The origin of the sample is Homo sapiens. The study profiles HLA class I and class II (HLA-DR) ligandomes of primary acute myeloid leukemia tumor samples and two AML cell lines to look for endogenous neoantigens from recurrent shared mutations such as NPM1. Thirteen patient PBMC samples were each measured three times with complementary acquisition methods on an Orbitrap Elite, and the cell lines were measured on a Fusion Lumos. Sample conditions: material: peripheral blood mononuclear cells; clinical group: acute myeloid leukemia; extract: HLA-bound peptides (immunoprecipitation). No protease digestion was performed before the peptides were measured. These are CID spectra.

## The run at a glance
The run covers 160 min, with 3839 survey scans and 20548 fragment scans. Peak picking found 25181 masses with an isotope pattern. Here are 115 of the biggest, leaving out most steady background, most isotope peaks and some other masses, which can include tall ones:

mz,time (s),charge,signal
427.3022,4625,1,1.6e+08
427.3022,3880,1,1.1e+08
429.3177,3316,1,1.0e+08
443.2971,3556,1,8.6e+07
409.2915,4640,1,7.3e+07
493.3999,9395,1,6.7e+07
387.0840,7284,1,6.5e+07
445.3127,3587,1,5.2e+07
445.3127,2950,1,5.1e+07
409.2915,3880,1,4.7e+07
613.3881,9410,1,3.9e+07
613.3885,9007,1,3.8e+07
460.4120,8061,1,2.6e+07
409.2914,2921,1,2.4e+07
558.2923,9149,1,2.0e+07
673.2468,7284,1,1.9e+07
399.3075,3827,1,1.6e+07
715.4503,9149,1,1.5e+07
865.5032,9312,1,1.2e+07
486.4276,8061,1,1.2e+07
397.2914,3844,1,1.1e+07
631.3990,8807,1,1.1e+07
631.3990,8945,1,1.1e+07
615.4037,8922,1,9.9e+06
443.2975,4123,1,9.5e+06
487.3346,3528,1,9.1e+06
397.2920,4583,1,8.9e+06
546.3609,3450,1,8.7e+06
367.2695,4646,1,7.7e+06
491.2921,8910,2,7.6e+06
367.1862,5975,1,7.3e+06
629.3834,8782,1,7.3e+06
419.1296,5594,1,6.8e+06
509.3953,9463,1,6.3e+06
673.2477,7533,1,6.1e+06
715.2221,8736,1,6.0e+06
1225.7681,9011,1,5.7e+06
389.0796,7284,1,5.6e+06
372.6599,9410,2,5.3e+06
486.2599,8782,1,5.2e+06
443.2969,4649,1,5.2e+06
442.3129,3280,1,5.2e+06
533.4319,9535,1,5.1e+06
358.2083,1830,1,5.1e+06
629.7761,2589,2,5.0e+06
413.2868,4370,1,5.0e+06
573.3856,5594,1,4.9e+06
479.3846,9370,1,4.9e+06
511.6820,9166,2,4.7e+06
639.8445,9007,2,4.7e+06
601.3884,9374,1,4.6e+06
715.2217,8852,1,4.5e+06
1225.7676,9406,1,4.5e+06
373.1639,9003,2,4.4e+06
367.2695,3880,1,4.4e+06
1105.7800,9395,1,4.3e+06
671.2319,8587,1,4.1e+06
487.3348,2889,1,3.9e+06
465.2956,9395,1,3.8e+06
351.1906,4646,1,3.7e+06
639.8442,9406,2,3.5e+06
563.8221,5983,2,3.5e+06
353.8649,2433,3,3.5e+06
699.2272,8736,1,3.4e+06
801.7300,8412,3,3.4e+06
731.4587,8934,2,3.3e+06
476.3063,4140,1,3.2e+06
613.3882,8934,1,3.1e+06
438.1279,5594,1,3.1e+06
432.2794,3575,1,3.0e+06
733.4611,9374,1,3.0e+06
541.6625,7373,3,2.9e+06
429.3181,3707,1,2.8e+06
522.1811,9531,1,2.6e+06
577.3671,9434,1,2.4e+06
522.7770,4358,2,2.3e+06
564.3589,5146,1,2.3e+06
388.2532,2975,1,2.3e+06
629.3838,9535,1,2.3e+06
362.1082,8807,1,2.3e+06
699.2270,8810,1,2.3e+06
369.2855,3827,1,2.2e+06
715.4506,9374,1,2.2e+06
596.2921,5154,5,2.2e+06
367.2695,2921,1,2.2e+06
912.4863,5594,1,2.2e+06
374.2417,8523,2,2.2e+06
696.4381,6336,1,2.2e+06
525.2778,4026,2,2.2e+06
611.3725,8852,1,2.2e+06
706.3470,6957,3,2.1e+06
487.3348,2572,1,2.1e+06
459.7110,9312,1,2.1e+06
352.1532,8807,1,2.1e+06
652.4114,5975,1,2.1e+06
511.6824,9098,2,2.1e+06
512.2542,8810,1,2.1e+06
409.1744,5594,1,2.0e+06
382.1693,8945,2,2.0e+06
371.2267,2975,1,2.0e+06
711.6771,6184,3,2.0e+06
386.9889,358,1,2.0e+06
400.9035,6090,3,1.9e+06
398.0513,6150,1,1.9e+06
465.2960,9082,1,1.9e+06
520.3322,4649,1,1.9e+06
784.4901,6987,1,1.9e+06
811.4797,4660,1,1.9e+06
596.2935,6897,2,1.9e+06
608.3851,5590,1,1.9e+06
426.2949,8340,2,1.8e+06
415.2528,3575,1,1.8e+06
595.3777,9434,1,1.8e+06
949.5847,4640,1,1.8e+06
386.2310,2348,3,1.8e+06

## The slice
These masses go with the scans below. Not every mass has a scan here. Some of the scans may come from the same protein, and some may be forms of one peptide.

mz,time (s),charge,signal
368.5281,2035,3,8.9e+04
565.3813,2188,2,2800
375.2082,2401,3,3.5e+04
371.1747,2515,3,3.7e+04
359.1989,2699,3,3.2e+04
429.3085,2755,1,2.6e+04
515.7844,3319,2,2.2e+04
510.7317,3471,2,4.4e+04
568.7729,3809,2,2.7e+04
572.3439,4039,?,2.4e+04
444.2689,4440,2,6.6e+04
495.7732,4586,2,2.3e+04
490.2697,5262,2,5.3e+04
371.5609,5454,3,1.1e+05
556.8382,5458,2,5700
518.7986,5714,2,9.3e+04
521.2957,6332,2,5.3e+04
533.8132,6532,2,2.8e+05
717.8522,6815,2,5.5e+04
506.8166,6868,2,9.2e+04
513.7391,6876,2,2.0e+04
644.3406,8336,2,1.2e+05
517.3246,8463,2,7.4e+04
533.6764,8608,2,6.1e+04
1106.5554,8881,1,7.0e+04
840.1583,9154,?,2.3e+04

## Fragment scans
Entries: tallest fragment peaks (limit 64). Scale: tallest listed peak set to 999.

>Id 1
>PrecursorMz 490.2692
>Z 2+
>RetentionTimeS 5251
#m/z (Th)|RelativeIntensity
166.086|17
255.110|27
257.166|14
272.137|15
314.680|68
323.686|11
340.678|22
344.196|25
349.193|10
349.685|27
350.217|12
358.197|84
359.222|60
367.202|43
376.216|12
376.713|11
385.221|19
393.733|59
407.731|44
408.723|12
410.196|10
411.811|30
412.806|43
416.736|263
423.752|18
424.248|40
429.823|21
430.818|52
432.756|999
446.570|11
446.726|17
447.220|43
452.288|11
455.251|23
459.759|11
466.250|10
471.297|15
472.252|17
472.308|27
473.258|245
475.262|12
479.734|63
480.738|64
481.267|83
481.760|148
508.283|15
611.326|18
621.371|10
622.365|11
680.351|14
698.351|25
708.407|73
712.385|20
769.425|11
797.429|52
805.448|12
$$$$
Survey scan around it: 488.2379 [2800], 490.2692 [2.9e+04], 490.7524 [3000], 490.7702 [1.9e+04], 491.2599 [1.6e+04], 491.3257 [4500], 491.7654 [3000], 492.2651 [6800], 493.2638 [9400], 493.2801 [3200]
Peak annotations:
mz,ion
432.756,y7(2+)
481.760,p-NH3(2+)
358.197,b6(2+)
481.267,p-H2O(2+)
708.407,y6
314.680,b5(2+)
797.429,b7-NH3
407.731,b7(2+)
424.248,y7-NH3(2+)
255.110,b2-NH3
349.685,b6-NH3(2+)
611.326,b5-NH3
423.752,y7-H2O(2+)
472.252,b4
166.086,y1
272.137,b2
508.283,y4
349.193,b6-H2O(2+)
621.371,y5
Interpretation: DRSLRSVF - 99%
Protein: Cleavage stimulation factor subunit 2 tau variant (CSTF2T, Q9H0L4) (or a close relative)

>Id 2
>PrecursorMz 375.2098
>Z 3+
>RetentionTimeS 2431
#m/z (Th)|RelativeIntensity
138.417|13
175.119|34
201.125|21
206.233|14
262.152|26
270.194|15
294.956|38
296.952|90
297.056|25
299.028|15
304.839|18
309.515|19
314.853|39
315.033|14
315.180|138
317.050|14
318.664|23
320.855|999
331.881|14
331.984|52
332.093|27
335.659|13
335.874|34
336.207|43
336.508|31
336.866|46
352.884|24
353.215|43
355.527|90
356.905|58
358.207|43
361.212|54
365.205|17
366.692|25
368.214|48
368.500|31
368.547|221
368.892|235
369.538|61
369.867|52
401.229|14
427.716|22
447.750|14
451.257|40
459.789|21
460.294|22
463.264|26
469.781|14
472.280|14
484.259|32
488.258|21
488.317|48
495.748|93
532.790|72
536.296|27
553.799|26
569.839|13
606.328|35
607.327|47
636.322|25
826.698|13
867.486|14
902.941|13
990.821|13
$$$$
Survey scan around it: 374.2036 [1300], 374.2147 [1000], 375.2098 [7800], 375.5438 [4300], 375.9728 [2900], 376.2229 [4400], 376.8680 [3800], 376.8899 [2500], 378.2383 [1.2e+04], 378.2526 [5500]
Peak annotations:
mz,ion
369.538,p-NH3(3+)
358.207,b6(2+)
484.259,y8(2+)
463.264,b8-NH3(2+)
427.716,y7(2+)
488.258,b4
270.194,b2
401.229,b3
Interpretation: RLMSARARY - 75%; else something unlisted - 25%
Protein: Rap guanine nucleotide exchange factor 6 (RAPGEF6, Q8TEU7), if the peptide is right

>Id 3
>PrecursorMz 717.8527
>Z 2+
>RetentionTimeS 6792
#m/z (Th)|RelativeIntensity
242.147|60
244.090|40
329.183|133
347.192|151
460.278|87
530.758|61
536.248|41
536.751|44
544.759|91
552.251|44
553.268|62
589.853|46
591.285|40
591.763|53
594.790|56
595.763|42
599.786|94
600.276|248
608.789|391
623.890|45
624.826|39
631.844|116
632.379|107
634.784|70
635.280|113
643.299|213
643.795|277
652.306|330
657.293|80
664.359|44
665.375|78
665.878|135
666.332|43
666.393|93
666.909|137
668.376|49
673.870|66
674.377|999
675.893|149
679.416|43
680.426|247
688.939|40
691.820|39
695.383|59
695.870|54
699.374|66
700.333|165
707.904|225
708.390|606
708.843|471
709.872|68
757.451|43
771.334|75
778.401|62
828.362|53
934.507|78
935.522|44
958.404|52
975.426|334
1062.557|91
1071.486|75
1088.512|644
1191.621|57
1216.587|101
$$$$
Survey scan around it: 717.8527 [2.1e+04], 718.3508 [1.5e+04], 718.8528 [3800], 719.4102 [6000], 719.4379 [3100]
Peak annotations:
mz,ion
1088.512,b9
708.843,p-H2O(2+)
608.789,b10(2+)
975.426,b8
652.306,b11(2+)
643.795,b11-NH3(2+)
600.276,b10-NH3(2+)
643.299,b11-H2O(2+)
347.192,y3
329.183,y3-H2O
1216.587,b10
599.786,b10-H2O(2+)
544.759,b9(2+)
1062.557,y9
460.278,y4
657.293,b5
934.507,y8
771.334,b6
1071.486,b9-NH3
778.401,y7
242.147,int. IQ
1191.621,y10
828.362,b7
958.404,b8-NH3
664.359,y6
536.751,b9-NH3(2+) M+1
536.248,b9-NH3(2+)
244.090,b2
Interpretation: NEEQRNGFIQSL - 99%
Protein: Immunoglobulin G-binding protein A (spa, P38507, Staphylococcus aureus), a common contaminant

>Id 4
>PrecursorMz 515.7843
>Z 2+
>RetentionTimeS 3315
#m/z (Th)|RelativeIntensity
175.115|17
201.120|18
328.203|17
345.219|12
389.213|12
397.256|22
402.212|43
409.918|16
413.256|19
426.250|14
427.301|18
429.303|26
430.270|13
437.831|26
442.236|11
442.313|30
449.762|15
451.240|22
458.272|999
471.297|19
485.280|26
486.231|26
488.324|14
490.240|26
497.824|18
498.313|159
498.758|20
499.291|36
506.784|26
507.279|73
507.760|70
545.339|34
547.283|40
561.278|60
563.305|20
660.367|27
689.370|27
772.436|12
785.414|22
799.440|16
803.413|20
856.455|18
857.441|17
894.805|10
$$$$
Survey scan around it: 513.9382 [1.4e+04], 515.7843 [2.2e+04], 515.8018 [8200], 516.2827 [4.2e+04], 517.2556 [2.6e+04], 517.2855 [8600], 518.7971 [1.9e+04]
Peak annotations:
mz,ion
458.272,y8(2+)
545.339,y5
660.367,y6
486.231,b4
506.784,p-H2O(2+)
785.414,b7
856.455,b8
799.440,y7-NH3
449.762,y8-NH3(2+)
Interpretation: DVRDSVLAR - 99%
Protein: Guanine nucleotide-binding protein subunit alpha-15 (GNA15, P30679)

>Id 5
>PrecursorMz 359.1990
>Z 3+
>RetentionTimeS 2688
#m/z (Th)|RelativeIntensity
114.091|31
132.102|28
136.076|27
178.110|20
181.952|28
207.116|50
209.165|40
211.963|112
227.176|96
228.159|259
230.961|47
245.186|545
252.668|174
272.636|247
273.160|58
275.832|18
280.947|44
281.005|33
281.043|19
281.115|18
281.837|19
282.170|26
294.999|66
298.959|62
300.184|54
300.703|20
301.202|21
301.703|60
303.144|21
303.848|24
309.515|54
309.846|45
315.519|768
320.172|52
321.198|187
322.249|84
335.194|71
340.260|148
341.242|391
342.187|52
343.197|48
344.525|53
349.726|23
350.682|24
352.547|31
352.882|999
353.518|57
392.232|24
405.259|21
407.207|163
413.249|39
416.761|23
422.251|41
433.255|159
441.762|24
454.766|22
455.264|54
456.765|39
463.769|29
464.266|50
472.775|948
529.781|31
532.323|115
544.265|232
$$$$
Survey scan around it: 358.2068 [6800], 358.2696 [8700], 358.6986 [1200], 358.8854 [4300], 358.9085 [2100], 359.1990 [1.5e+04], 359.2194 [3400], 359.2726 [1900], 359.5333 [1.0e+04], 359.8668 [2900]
Peak annotations:
mz,ion
272.636,y4(2+)
544.265,y4
407.207,y3
433.255,b3
532.323,b4
335.194,b5(2+)
320.172,b2
413.249,b6(2+)
456.765,y7(2+)
463.769,b7(2+)
136.076,imm. Y
454.766,b7-H2O(2+)
303.144,b2-NH3
405.259,a3
Interpretation: YRLVHRTM - 99%
Protein: Rhophilin-1 (RHPN1, Q8TCX5)

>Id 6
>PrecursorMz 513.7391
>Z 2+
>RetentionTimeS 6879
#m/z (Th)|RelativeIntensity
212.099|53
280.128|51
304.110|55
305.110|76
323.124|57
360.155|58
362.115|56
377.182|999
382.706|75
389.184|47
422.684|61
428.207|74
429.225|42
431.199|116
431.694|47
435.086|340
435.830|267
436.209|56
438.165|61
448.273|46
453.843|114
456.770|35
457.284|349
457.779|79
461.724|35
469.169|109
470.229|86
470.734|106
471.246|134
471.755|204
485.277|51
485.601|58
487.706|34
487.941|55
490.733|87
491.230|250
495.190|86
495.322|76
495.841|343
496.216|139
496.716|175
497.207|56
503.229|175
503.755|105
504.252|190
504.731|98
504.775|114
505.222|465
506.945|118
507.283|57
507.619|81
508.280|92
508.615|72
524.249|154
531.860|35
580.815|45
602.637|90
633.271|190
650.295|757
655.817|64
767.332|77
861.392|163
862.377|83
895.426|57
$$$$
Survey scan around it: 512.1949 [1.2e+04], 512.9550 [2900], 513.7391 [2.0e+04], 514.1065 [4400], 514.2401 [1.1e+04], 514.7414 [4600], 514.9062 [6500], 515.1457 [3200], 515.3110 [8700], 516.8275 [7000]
Peak annotations:
mz,ion
377.182,y3
650.295,b5
505.222,p-NH3(2+)
633.271,b5-NH3
503.229,b4
861.392,b7
524.249,y4
431.199,b7(2+)
504.731,p-H2O(2+)
767.332,y6
422.684,b7-NH3(2+)
360.155,y3-NH3
895.426,y7
280.128,y2
389.184,b3
Interpretation: MKENFPNF - 99%
Protein: Protein S100-A7A (S100A7A, Q86SG5) (or a close relative)

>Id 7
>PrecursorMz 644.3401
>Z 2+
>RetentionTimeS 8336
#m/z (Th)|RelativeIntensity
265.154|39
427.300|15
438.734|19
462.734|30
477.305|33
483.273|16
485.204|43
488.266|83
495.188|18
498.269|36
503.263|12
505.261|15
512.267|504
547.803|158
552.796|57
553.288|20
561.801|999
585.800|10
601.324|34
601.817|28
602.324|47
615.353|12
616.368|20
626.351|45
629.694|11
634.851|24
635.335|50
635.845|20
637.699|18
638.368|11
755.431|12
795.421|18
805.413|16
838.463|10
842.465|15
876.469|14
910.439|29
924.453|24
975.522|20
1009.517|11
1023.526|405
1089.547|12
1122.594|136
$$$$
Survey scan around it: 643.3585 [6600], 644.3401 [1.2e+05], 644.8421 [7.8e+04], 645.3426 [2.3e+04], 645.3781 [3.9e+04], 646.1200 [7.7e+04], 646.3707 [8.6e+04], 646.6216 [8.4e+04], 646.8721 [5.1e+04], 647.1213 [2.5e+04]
Peak annotations:
mz,ion
561.801,b10(2+)
512.267,b9(2+)
1023.526,b9
1122.594,b10
552.796,b10-H2O(2+)
635.335,p-H2O(2+)
265.154,y2
462.734,y8-H2O(2+)
910.439,b8
924.453,y8-H2O
553.288,b10-NH3(2+)
795.421,b7
805.413,y7
483.273,b4
1089.547,y9
503.263,b9-H2O(2+)
585.800,y10-H2O(2+)
Interpretation: VVFHPSQDLVF - 99%
Protein: Pre-mRNA-processing factor 19 (PRPF19, Q9UMS4)

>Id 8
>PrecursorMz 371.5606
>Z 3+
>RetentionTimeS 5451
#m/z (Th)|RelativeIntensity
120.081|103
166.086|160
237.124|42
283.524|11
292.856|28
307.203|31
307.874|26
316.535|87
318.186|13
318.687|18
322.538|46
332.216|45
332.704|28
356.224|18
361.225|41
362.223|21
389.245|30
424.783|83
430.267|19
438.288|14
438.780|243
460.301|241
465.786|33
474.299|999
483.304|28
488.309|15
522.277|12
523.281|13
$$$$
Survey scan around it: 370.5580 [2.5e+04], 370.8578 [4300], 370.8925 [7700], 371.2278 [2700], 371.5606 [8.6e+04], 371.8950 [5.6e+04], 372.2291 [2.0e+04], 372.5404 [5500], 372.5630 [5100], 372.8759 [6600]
Peak annotations:
mz,ion
474.299,b8(2+)
438.780,b7(2+)
166.086,y1
120.081,imm. F
237.124,y2
465.786,b8-NH3(2+)
389.245,b6(2+)
332.704,b5(2+)
430.267,b7-NH3(2+)
488.309,y8(2+)
Interpretation: HRLTRLVAF - 99%
Protein: COMM domain-containing protein 9 (COMMD9, Q9P000)

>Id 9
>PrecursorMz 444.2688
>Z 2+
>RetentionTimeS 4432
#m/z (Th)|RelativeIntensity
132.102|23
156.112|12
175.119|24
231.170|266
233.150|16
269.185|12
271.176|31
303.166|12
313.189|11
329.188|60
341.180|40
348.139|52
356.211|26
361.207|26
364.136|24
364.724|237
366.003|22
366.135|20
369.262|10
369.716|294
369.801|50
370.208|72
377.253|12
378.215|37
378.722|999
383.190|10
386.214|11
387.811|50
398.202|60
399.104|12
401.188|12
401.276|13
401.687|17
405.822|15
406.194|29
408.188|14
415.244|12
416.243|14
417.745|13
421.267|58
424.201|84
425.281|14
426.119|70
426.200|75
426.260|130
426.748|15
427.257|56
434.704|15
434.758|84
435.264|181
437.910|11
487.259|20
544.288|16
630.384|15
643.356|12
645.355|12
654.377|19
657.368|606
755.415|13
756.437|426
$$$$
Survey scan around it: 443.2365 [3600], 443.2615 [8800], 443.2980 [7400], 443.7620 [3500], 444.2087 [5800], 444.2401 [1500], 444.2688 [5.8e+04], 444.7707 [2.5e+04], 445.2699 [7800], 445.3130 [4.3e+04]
Peak annotations:
mz,ion
378.722,b7(2+)
657.368,b6
756.437,b7
369.716,b7-H2O(2+)
231.170,y2
435.264,p-H2O(2+)
370.208,b7-NH3(2+)
329.188,b6(2+)
132.102,y1
487.259,b4
544.288,b5
630.384,y6
401.276,y4
386.214,b3
Interpretation: TRQTGIVL - 99%
Protein: Splicing factor 3B subunit 2 (SF3B2, Q13435)

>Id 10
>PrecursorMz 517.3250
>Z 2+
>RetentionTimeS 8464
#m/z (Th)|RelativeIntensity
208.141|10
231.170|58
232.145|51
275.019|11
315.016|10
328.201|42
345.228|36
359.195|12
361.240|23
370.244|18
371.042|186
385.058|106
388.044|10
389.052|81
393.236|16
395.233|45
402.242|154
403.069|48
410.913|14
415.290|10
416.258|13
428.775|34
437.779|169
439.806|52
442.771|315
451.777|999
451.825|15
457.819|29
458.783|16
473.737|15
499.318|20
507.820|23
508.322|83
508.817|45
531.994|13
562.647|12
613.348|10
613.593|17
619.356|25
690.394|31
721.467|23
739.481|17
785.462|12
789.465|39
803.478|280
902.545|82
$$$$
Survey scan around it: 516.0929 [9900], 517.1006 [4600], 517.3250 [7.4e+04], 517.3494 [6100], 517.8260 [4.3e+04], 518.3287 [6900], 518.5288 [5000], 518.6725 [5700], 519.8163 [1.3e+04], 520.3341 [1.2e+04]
Peak annotations:
mz,ion
451.777,b8(2+)
442.771,b8-H2O(2+)
803.478,b7
402.242,b7(2+)
508.322,p-H2O(2+)
902.545,b8
231.170,y2
690.394,b6
619.356,b5
393.236,b7-H2O(2+)
785.462,b7-H2O
415.290,y4
Interpretation: LRYSVALVL - 90%
Protein: COMM domain-containing protein 5 (COMMD5, Q9GZQ3)

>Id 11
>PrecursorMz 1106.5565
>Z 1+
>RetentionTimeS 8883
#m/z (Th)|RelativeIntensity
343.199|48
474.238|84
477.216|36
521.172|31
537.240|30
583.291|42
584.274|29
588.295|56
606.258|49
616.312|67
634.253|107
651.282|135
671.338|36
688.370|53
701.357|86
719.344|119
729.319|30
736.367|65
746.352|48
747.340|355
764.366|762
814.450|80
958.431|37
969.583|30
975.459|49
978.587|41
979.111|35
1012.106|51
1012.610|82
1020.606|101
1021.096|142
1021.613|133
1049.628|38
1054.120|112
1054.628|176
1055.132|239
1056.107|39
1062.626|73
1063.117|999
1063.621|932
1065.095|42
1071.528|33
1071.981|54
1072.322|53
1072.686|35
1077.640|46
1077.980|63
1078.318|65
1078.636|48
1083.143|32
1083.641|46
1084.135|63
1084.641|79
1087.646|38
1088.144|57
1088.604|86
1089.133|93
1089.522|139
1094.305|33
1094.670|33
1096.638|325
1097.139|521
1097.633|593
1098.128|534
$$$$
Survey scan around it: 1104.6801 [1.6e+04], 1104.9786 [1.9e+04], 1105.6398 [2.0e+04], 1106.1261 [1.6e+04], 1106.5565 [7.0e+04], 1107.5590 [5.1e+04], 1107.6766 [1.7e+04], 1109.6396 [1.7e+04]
Peak annotations:
mz,ion
764.366,b6
747.340,b6-NH3
1089.522,p-NH3
474.238,y4
814.450,y7
736.367,a6
975.459,b8
343.199,y3
746.352,b6-H2O
958.431,b8-NH3
Interpretation: YEILNMPNL - 99%
Protein: Immunoglobulin G-binding protein A (spa, P38507, Staphylococcus aureus), a common contaminant

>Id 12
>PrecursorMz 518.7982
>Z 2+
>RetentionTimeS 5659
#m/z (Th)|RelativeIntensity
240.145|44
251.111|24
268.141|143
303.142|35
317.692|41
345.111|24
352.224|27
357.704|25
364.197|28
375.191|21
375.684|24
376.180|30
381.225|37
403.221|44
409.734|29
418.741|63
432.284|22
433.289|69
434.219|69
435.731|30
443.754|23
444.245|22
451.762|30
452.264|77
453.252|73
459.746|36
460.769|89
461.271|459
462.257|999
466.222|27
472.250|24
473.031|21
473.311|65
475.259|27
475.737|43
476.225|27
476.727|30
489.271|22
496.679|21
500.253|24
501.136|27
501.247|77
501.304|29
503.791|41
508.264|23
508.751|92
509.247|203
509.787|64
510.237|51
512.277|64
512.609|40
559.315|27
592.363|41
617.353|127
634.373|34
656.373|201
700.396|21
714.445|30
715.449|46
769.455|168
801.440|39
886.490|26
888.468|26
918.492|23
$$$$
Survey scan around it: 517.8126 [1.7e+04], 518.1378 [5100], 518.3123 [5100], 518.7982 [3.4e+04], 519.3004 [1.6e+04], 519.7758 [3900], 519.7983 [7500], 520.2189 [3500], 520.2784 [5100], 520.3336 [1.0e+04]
Peak annotations:
mz,ion
656.373,y6
769.455,y7
268.141,b2
617.353,b5-NH3
453.252,b8(2+)
509.787,p-H2O(2+)
240.145,a2
403.221,y4
317.692,b5(2+)
801.440,b7-NH3
381.225,b3
634.373,b5
409.734,b7(2+)
364.197,b3-NH3
559.315,y5
888.468,b8-NH3
357.704,b6-NH3(2+)
251.111,b2-NH3
444.245,b8-H2O(2+)
Interpretation: [-17.0265]-QRLPRPSSL - 99%
Protein: Fermitin family homolog 3 (FERMT3, Q86UX7)

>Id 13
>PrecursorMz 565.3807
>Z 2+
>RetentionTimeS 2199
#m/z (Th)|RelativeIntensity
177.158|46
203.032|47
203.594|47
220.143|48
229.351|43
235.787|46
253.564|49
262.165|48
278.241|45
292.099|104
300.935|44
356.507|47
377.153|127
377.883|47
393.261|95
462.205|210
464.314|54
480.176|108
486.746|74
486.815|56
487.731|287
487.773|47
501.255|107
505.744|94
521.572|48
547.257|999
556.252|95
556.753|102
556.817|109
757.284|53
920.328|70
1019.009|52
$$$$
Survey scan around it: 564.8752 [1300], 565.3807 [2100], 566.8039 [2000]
Peak annotations: none made
Interpretation: unknown

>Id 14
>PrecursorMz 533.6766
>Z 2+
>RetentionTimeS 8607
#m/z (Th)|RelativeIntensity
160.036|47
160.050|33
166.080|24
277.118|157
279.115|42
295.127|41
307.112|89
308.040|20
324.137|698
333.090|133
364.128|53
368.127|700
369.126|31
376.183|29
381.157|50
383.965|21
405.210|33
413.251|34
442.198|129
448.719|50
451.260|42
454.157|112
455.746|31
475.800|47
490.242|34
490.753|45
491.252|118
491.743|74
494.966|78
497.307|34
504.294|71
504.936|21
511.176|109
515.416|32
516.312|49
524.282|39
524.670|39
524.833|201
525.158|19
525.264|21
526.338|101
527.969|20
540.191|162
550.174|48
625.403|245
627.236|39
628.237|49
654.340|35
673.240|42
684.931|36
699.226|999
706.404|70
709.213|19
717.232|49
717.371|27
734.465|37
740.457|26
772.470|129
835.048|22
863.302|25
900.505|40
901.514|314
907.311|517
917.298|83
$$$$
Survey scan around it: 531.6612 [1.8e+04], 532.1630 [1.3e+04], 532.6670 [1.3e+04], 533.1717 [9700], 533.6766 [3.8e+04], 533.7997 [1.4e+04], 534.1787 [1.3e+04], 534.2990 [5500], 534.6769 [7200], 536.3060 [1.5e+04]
Peak annotations: none made
Interpretation: unassigned

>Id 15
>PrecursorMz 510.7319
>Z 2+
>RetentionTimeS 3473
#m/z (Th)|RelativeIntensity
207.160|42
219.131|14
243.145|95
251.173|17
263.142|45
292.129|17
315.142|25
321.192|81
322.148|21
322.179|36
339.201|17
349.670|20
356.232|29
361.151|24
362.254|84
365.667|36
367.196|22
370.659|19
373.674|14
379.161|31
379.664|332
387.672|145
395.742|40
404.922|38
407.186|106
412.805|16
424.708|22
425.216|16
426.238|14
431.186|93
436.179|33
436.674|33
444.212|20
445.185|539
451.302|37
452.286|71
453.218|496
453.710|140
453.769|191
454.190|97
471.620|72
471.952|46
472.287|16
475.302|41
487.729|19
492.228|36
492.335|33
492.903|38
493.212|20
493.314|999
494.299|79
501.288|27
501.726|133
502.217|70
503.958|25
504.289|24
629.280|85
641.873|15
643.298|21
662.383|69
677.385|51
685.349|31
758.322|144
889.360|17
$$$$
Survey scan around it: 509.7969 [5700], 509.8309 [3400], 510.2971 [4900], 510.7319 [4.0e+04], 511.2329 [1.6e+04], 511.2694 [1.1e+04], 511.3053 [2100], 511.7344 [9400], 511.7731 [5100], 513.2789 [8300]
Peak annotations:
mz,ion
445.185,b7(2+)
453.218,y7(2+)
379.664,b6(2+)
758.322,b6
501.726,p-H2O(2+)
629.280,b5
502.217,p-NH3(2+)
263.142,y2
436.674,b7-NH3(2+)
436.179,b7-H2O(2+)
685.349,y5
315.142,b5(2+)
424.708,y6(2+)
444.212,y7-H2O(2+)
370.659,b6-H2O(2+)
889.360,b7
Interpretation: DGYRHEML - 99%
Protein: 6-phosphogluconate dehydrogenase, decarboxylating (PGD, P52209)

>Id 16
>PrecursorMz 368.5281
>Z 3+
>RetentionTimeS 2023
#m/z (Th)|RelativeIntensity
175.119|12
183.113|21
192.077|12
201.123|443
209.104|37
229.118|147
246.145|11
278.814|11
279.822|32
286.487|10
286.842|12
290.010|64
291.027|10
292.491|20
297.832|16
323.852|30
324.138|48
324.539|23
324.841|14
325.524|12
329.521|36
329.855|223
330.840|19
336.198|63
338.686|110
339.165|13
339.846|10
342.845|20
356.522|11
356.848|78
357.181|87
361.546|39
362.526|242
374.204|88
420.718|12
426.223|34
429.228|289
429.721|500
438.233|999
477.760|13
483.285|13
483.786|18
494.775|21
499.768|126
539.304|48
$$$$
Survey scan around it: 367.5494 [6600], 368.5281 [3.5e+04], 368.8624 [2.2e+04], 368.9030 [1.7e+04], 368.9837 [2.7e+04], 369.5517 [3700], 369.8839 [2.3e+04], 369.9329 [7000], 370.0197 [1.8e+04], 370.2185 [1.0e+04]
Peak annotations:
mz,ion
438.233,y7(2+)
429.721,y7-NH3(2+)
201.123,a2
362.526,p-H2O(3+)
229.118,b2
338.686,y5(2+)
374.204,y6(2+)
357.181,b3
539.304,y4
209.104,int. AH
426.223,y3
494.775,y8(2+)
292.491,y7(3+)
339.165,b3-H2O
175.119,y1
Interpretation: DLQAHINHR - 99%
Protein: E3 ubiquitin-protein ligase Hakai (CBLL1, Q75N03)

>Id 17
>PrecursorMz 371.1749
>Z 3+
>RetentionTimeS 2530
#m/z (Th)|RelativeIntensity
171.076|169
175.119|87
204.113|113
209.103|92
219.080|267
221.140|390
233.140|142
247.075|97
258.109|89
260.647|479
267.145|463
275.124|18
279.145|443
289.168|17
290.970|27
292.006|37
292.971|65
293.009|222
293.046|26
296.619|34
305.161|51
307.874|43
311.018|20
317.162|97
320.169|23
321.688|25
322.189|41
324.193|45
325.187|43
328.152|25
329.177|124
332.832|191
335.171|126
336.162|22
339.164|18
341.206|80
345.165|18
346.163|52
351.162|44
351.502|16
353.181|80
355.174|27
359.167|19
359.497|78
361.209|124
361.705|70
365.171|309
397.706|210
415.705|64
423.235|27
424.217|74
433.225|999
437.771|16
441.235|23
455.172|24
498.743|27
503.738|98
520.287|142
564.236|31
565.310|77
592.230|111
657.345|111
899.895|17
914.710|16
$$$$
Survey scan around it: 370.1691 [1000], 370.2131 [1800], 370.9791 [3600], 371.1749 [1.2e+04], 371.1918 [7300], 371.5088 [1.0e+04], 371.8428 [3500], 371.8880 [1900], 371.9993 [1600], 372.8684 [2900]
Peak annotations:
mz,ion
433.225,y7(2+)
260.647,y4(2+)
365.171,p-H2O(3+)
219.080,a2
397.706,y6(2+)
332.832,y8(3+)
520.287,y4
329.177,y5(2+)
592.230,b5
657.345,y5
247.075,b2
209.103,int. AH
175.119,y1
424.217,y7-H2O(2+)
346.163,int. AHH
305.161,y2-NH3
322.189,y2
296.619,b5(2+)
564.236,a5
423.235,y3
498.743,y8(2+)
455.172,b4
320.169,y5-H2O(2+)
275.124,int. HH
Interpretation: DMAHHPTFR - 99%
Protein: Lethal(3)malignant brain tumor-like protein 2 (L3MBTL2, Q969R5)

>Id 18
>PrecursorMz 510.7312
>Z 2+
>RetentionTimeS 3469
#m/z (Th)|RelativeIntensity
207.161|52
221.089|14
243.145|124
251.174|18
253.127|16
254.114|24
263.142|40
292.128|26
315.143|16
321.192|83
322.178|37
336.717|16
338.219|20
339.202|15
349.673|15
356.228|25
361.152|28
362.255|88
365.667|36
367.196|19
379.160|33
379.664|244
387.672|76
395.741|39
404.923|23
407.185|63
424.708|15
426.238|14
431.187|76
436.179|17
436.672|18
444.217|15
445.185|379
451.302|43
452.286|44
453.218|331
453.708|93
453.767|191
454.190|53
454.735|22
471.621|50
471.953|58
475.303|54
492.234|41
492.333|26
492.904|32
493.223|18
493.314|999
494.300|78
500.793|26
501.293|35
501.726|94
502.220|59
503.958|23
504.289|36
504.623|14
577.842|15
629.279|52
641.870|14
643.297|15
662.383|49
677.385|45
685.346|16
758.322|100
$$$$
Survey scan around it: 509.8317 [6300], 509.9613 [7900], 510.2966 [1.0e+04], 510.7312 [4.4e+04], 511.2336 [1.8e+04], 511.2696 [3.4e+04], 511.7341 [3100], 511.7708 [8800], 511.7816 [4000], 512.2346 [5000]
The same precursor as scan 15 and at about the same time. Recurring here: that scan's b5(2+), b6, b6(2+), b7(2+), y2, y5, y6(2+) and y7(2+).
Peak annotations:
mz,ion
445.185,b7(2+)
453.218,y7(2+)
379.664,b6(2+)
758.322,b6
501.726,p-H2O(2+)
502.220,p-NH3(2+)
629.279,b5
263.142,y2
436.672,b7-NH3(2+)
436.179,b7-H2O(2+)
685.346,y5
315.143,b5(2+)
424.708,y6(2+)
444.217,y7-H2O(2+)
Interpretation: DGYRHEML - 99%
Protein: 6-phosphogluconate dehydrogenase, decarboxylating (PGD, P52209)

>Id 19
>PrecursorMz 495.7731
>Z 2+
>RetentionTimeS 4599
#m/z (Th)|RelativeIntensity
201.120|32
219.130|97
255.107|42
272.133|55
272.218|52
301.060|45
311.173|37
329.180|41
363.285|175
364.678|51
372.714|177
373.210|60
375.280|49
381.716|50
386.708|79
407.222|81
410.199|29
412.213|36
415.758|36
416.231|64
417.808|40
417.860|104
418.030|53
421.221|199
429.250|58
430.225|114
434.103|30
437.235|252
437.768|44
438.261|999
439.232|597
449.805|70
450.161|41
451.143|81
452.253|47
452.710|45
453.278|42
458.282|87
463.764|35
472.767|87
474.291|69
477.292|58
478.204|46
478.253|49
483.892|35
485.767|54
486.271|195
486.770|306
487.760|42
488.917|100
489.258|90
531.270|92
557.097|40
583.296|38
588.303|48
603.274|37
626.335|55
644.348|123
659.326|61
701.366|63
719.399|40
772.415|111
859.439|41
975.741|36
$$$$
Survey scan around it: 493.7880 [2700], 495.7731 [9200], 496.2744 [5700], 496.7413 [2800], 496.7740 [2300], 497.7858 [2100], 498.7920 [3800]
Peak annotations:
mz,ion
438.261,y8(2+)
486.770,p-H2O(2+)
421.221,b8-H2O(2+)
644.348,b5
430.225,b8(2+)
772.415,b7
219.130,y2
531.270,b4
386.708,b7(2+)
701.366,b6
429.250,y8-H2O(2+)
626.335,b5-H2O
272.133,b2
255.107,b2-NH3
859.439,b8
329.180,y4-H2O
719.399,y7
201.120,y2-H2O
Interpretation: DRMKIGASL - 99%
Protein: ATPase family AAA domain-containing protein 2 (ATAD2, Q6PL18)

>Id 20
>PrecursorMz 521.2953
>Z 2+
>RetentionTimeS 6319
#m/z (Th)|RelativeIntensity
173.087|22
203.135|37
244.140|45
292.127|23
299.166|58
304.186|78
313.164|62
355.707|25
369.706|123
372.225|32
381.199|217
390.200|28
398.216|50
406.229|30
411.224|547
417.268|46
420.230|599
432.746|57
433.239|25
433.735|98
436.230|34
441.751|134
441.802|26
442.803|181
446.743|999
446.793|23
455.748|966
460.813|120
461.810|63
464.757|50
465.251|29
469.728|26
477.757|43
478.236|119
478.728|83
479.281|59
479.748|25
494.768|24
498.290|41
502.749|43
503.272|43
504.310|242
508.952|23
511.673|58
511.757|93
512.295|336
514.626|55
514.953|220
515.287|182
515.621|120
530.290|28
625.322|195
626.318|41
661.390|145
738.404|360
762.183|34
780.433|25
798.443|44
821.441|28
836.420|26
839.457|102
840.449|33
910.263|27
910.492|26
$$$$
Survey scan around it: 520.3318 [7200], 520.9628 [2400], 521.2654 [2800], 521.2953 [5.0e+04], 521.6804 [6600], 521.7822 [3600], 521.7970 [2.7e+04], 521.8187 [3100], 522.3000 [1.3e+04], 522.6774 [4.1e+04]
Peak annotations:
mz,ion
446.743,b8-H2O(2+)
455.748,b8(2+)
420.230,b7(2+)
411.224,b7-H2O(2+)
738.404,b6
512.295,p-H2O(2+)
381.199,b3
625.322,b5
661.390,y6
369.706,b6(2+)
839.457,b7
304.186,y3
313.164,b5(2+)
417.268,y4
244.140,b2
798.443,y7
821.441,b7-H2O
910.492,b8
780.433,y7-H2O
Interpretation: SRHPFLTAL - 99%
Protein: RAC-alpha serine/threonine-protein kinase (AKT1, P31749)

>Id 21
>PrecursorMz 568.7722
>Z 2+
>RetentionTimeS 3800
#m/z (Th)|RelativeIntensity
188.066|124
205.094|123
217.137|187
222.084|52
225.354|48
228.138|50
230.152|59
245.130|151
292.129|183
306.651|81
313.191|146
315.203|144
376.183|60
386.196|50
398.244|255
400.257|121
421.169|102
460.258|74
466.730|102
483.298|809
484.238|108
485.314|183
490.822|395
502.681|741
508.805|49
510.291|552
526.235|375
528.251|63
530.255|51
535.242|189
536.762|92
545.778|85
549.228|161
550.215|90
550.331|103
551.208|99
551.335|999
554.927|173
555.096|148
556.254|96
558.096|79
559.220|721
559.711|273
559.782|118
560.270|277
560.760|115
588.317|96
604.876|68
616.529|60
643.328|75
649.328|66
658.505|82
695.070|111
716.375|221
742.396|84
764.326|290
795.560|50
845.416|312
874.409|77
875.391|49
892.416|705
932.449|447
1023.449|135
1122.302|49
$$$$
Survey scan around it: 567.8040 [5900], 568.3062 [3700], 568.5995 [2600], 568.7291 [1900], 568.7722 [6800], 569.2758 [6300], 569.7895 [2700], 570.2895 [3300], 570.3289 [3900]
Peak annotations:
mz,ion
892.416,y7
932.449,b8
845.416,b7
764.326,y6
560.270,p-NH3(2+)
716.375,b6
217.137,a2
292.129,y2
549.228,y4
245.130,b2
1023.449,y8
205.094,y1
466.730,b8(2+)
421.169,y3
588.317,b5
874.409,y7-H2O
460.258,b4
875.391,y7-NH3
Interpretation: IMKSQQESW - 99%
Protein: Centromere protein H (CENPH, Q9H3R5)

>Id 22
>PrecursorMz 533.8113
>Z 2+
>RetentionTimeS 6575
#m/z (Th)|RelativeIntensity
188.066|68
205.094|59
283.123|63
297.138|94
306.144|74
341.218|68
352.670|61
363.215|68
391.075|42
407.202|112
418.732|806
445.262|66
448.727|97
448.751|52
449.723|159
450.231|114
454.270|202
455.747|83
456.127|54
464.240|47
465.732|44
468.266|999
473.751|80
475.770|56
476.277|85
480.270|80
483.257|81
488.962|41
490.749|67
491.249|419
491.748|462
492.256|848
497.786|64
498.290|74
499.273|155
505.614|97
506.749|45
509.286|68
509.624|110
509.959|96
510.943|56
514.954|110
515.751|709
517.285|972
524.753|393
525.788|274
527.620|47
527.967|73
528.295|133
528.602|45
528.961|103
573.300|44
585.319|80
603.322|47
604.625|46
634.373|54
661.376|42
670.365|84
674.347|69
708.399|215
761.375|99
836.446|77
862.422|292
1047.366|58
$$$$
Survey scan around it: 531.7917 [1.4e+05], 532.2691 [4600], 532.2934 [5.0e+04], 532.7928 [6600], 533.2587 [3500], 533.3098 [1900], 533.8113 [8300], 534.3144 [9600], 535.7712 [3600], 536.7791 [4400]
Peak annotations: none made
Interpretation: unknown

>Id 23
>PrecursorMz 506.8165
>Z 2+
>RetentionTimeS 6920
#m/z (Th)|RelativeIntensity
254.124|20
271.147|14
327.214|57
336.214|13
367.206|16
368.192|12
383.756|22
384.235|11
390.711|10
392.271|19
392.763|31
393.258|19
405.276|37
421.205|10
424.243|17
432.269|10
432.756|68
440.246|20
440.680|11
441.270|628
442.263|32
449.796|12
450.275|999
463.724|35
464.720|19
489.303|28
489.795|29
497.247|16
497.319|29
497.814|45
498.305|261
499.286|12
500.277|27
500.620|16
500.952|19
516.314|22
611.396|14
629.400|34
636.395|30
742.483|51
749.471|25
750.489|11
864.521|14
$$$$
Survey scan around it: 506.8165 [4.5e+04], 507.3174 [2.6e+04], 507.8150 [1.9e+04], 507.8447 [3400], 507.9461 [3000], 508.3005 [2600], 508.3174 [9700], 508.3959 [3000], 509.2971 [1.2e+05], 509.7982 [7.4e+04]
Peak annotations:
mz,ion
441.270,b7(2+)
498.305,p-NH3(2+)
432.756,b7-NH3(2+)
327.214,b5(2+)
742.483,y6
497.814,p-H2O(2+)
629.400,y5
636.395,b5-NH3
497.319,b4
749.471,b6-NH3
516.314,y4
383.756,b6(2+)
254.124,b2-NH3
367.206,b3-NH3
499.286,y4-NH3
449.796,y7(2+)
384.235,b3
Interpretation: NRLIRIDL - 99%
Protein: Fermitin family homolog 3 (FERMT3, Q86UX7)

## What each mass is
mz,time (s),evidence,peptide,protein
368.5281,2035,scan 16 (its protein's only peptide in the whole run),DLQAHINHR,CBLL1 (rests on one peptide)
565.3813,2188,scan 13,not assigned,-
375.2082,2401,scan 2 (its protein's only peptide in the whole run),RLMSARARY (uncertain),"RAPGEF6, if the peptide is right (rests on one peptide)"
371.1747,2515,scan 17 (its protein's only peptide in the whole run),DMAHHPTFR,L3MBTL2 (rests on one peptide)
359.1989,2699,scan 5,YRLVHRTM,RHPN1
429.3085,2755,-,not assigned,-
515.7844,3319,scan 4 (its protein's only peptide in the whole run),DVRDSVLAR,GNA15 (rests on one peptide)
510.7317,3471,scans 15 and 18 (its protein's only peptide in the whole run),DGYRHEML,PGD (rests on one peptide)
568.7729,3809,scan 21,IMKSQQESW,CENPH
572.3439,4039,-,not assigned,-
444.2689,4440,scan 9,TRQTGIVL,SF3B2
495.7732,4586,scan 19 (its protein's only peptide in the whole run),DRMKIGASL,ATAD2 (rests on one peptide)
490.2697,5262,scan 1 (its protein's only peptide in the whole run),DRSLRSVF,CSTF2T (or a close relative) (rests on one peptide)
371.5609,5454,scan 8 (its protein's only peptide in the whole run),HRLTRLVAF,COMMD9 (rests on one peptide)
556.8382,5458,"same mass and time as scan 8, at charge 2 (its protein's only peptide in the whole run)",HRLTRLVAF,COMMD9 (rests on one peptide)
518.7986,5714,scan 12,[-17.0265]-QRLPRPSSL,FERMT3
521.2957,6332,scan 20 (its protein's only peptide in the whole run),SRHPFLTAL,AKT1 (rests on one peptide)
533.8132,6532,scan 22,not assigned,-
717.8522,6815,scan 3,NEEQRNGFIQSL,"spa of Staphylococcus aureus, a contaminant"
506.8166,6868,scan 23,NRLIRIDL,FERMT3
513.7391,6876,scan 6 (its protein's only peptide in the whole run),MKENFPNF,S100A7A (or a close relative) (rests on one peptide)
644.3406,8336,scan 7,VVFHPSQDLVF,PRPF19
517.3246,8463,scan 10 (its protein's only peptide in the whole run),LRYSVALVL,COMMD5 (rests on one peptide)
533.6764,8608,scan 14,not assigned,-
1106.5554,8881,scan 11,YEILNMPNL,"spa of Staphylococcus aureus, a contaminant"
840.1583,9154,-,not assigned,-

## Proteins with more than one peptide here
- Scans 3 and 11: 2 peptides of Immunoglobulin G-binding protein A (spa, P38507, Staphylococcus aureus), a common contaminant. These scans cover residues 109-129 of its 508 residues.
- Scans 12 and 23: 2 peptides of Fermitin family homolog 3 (FERMT3, Q86UX7). These scans cover residues 211-219 and 576-583 of its 667 residues.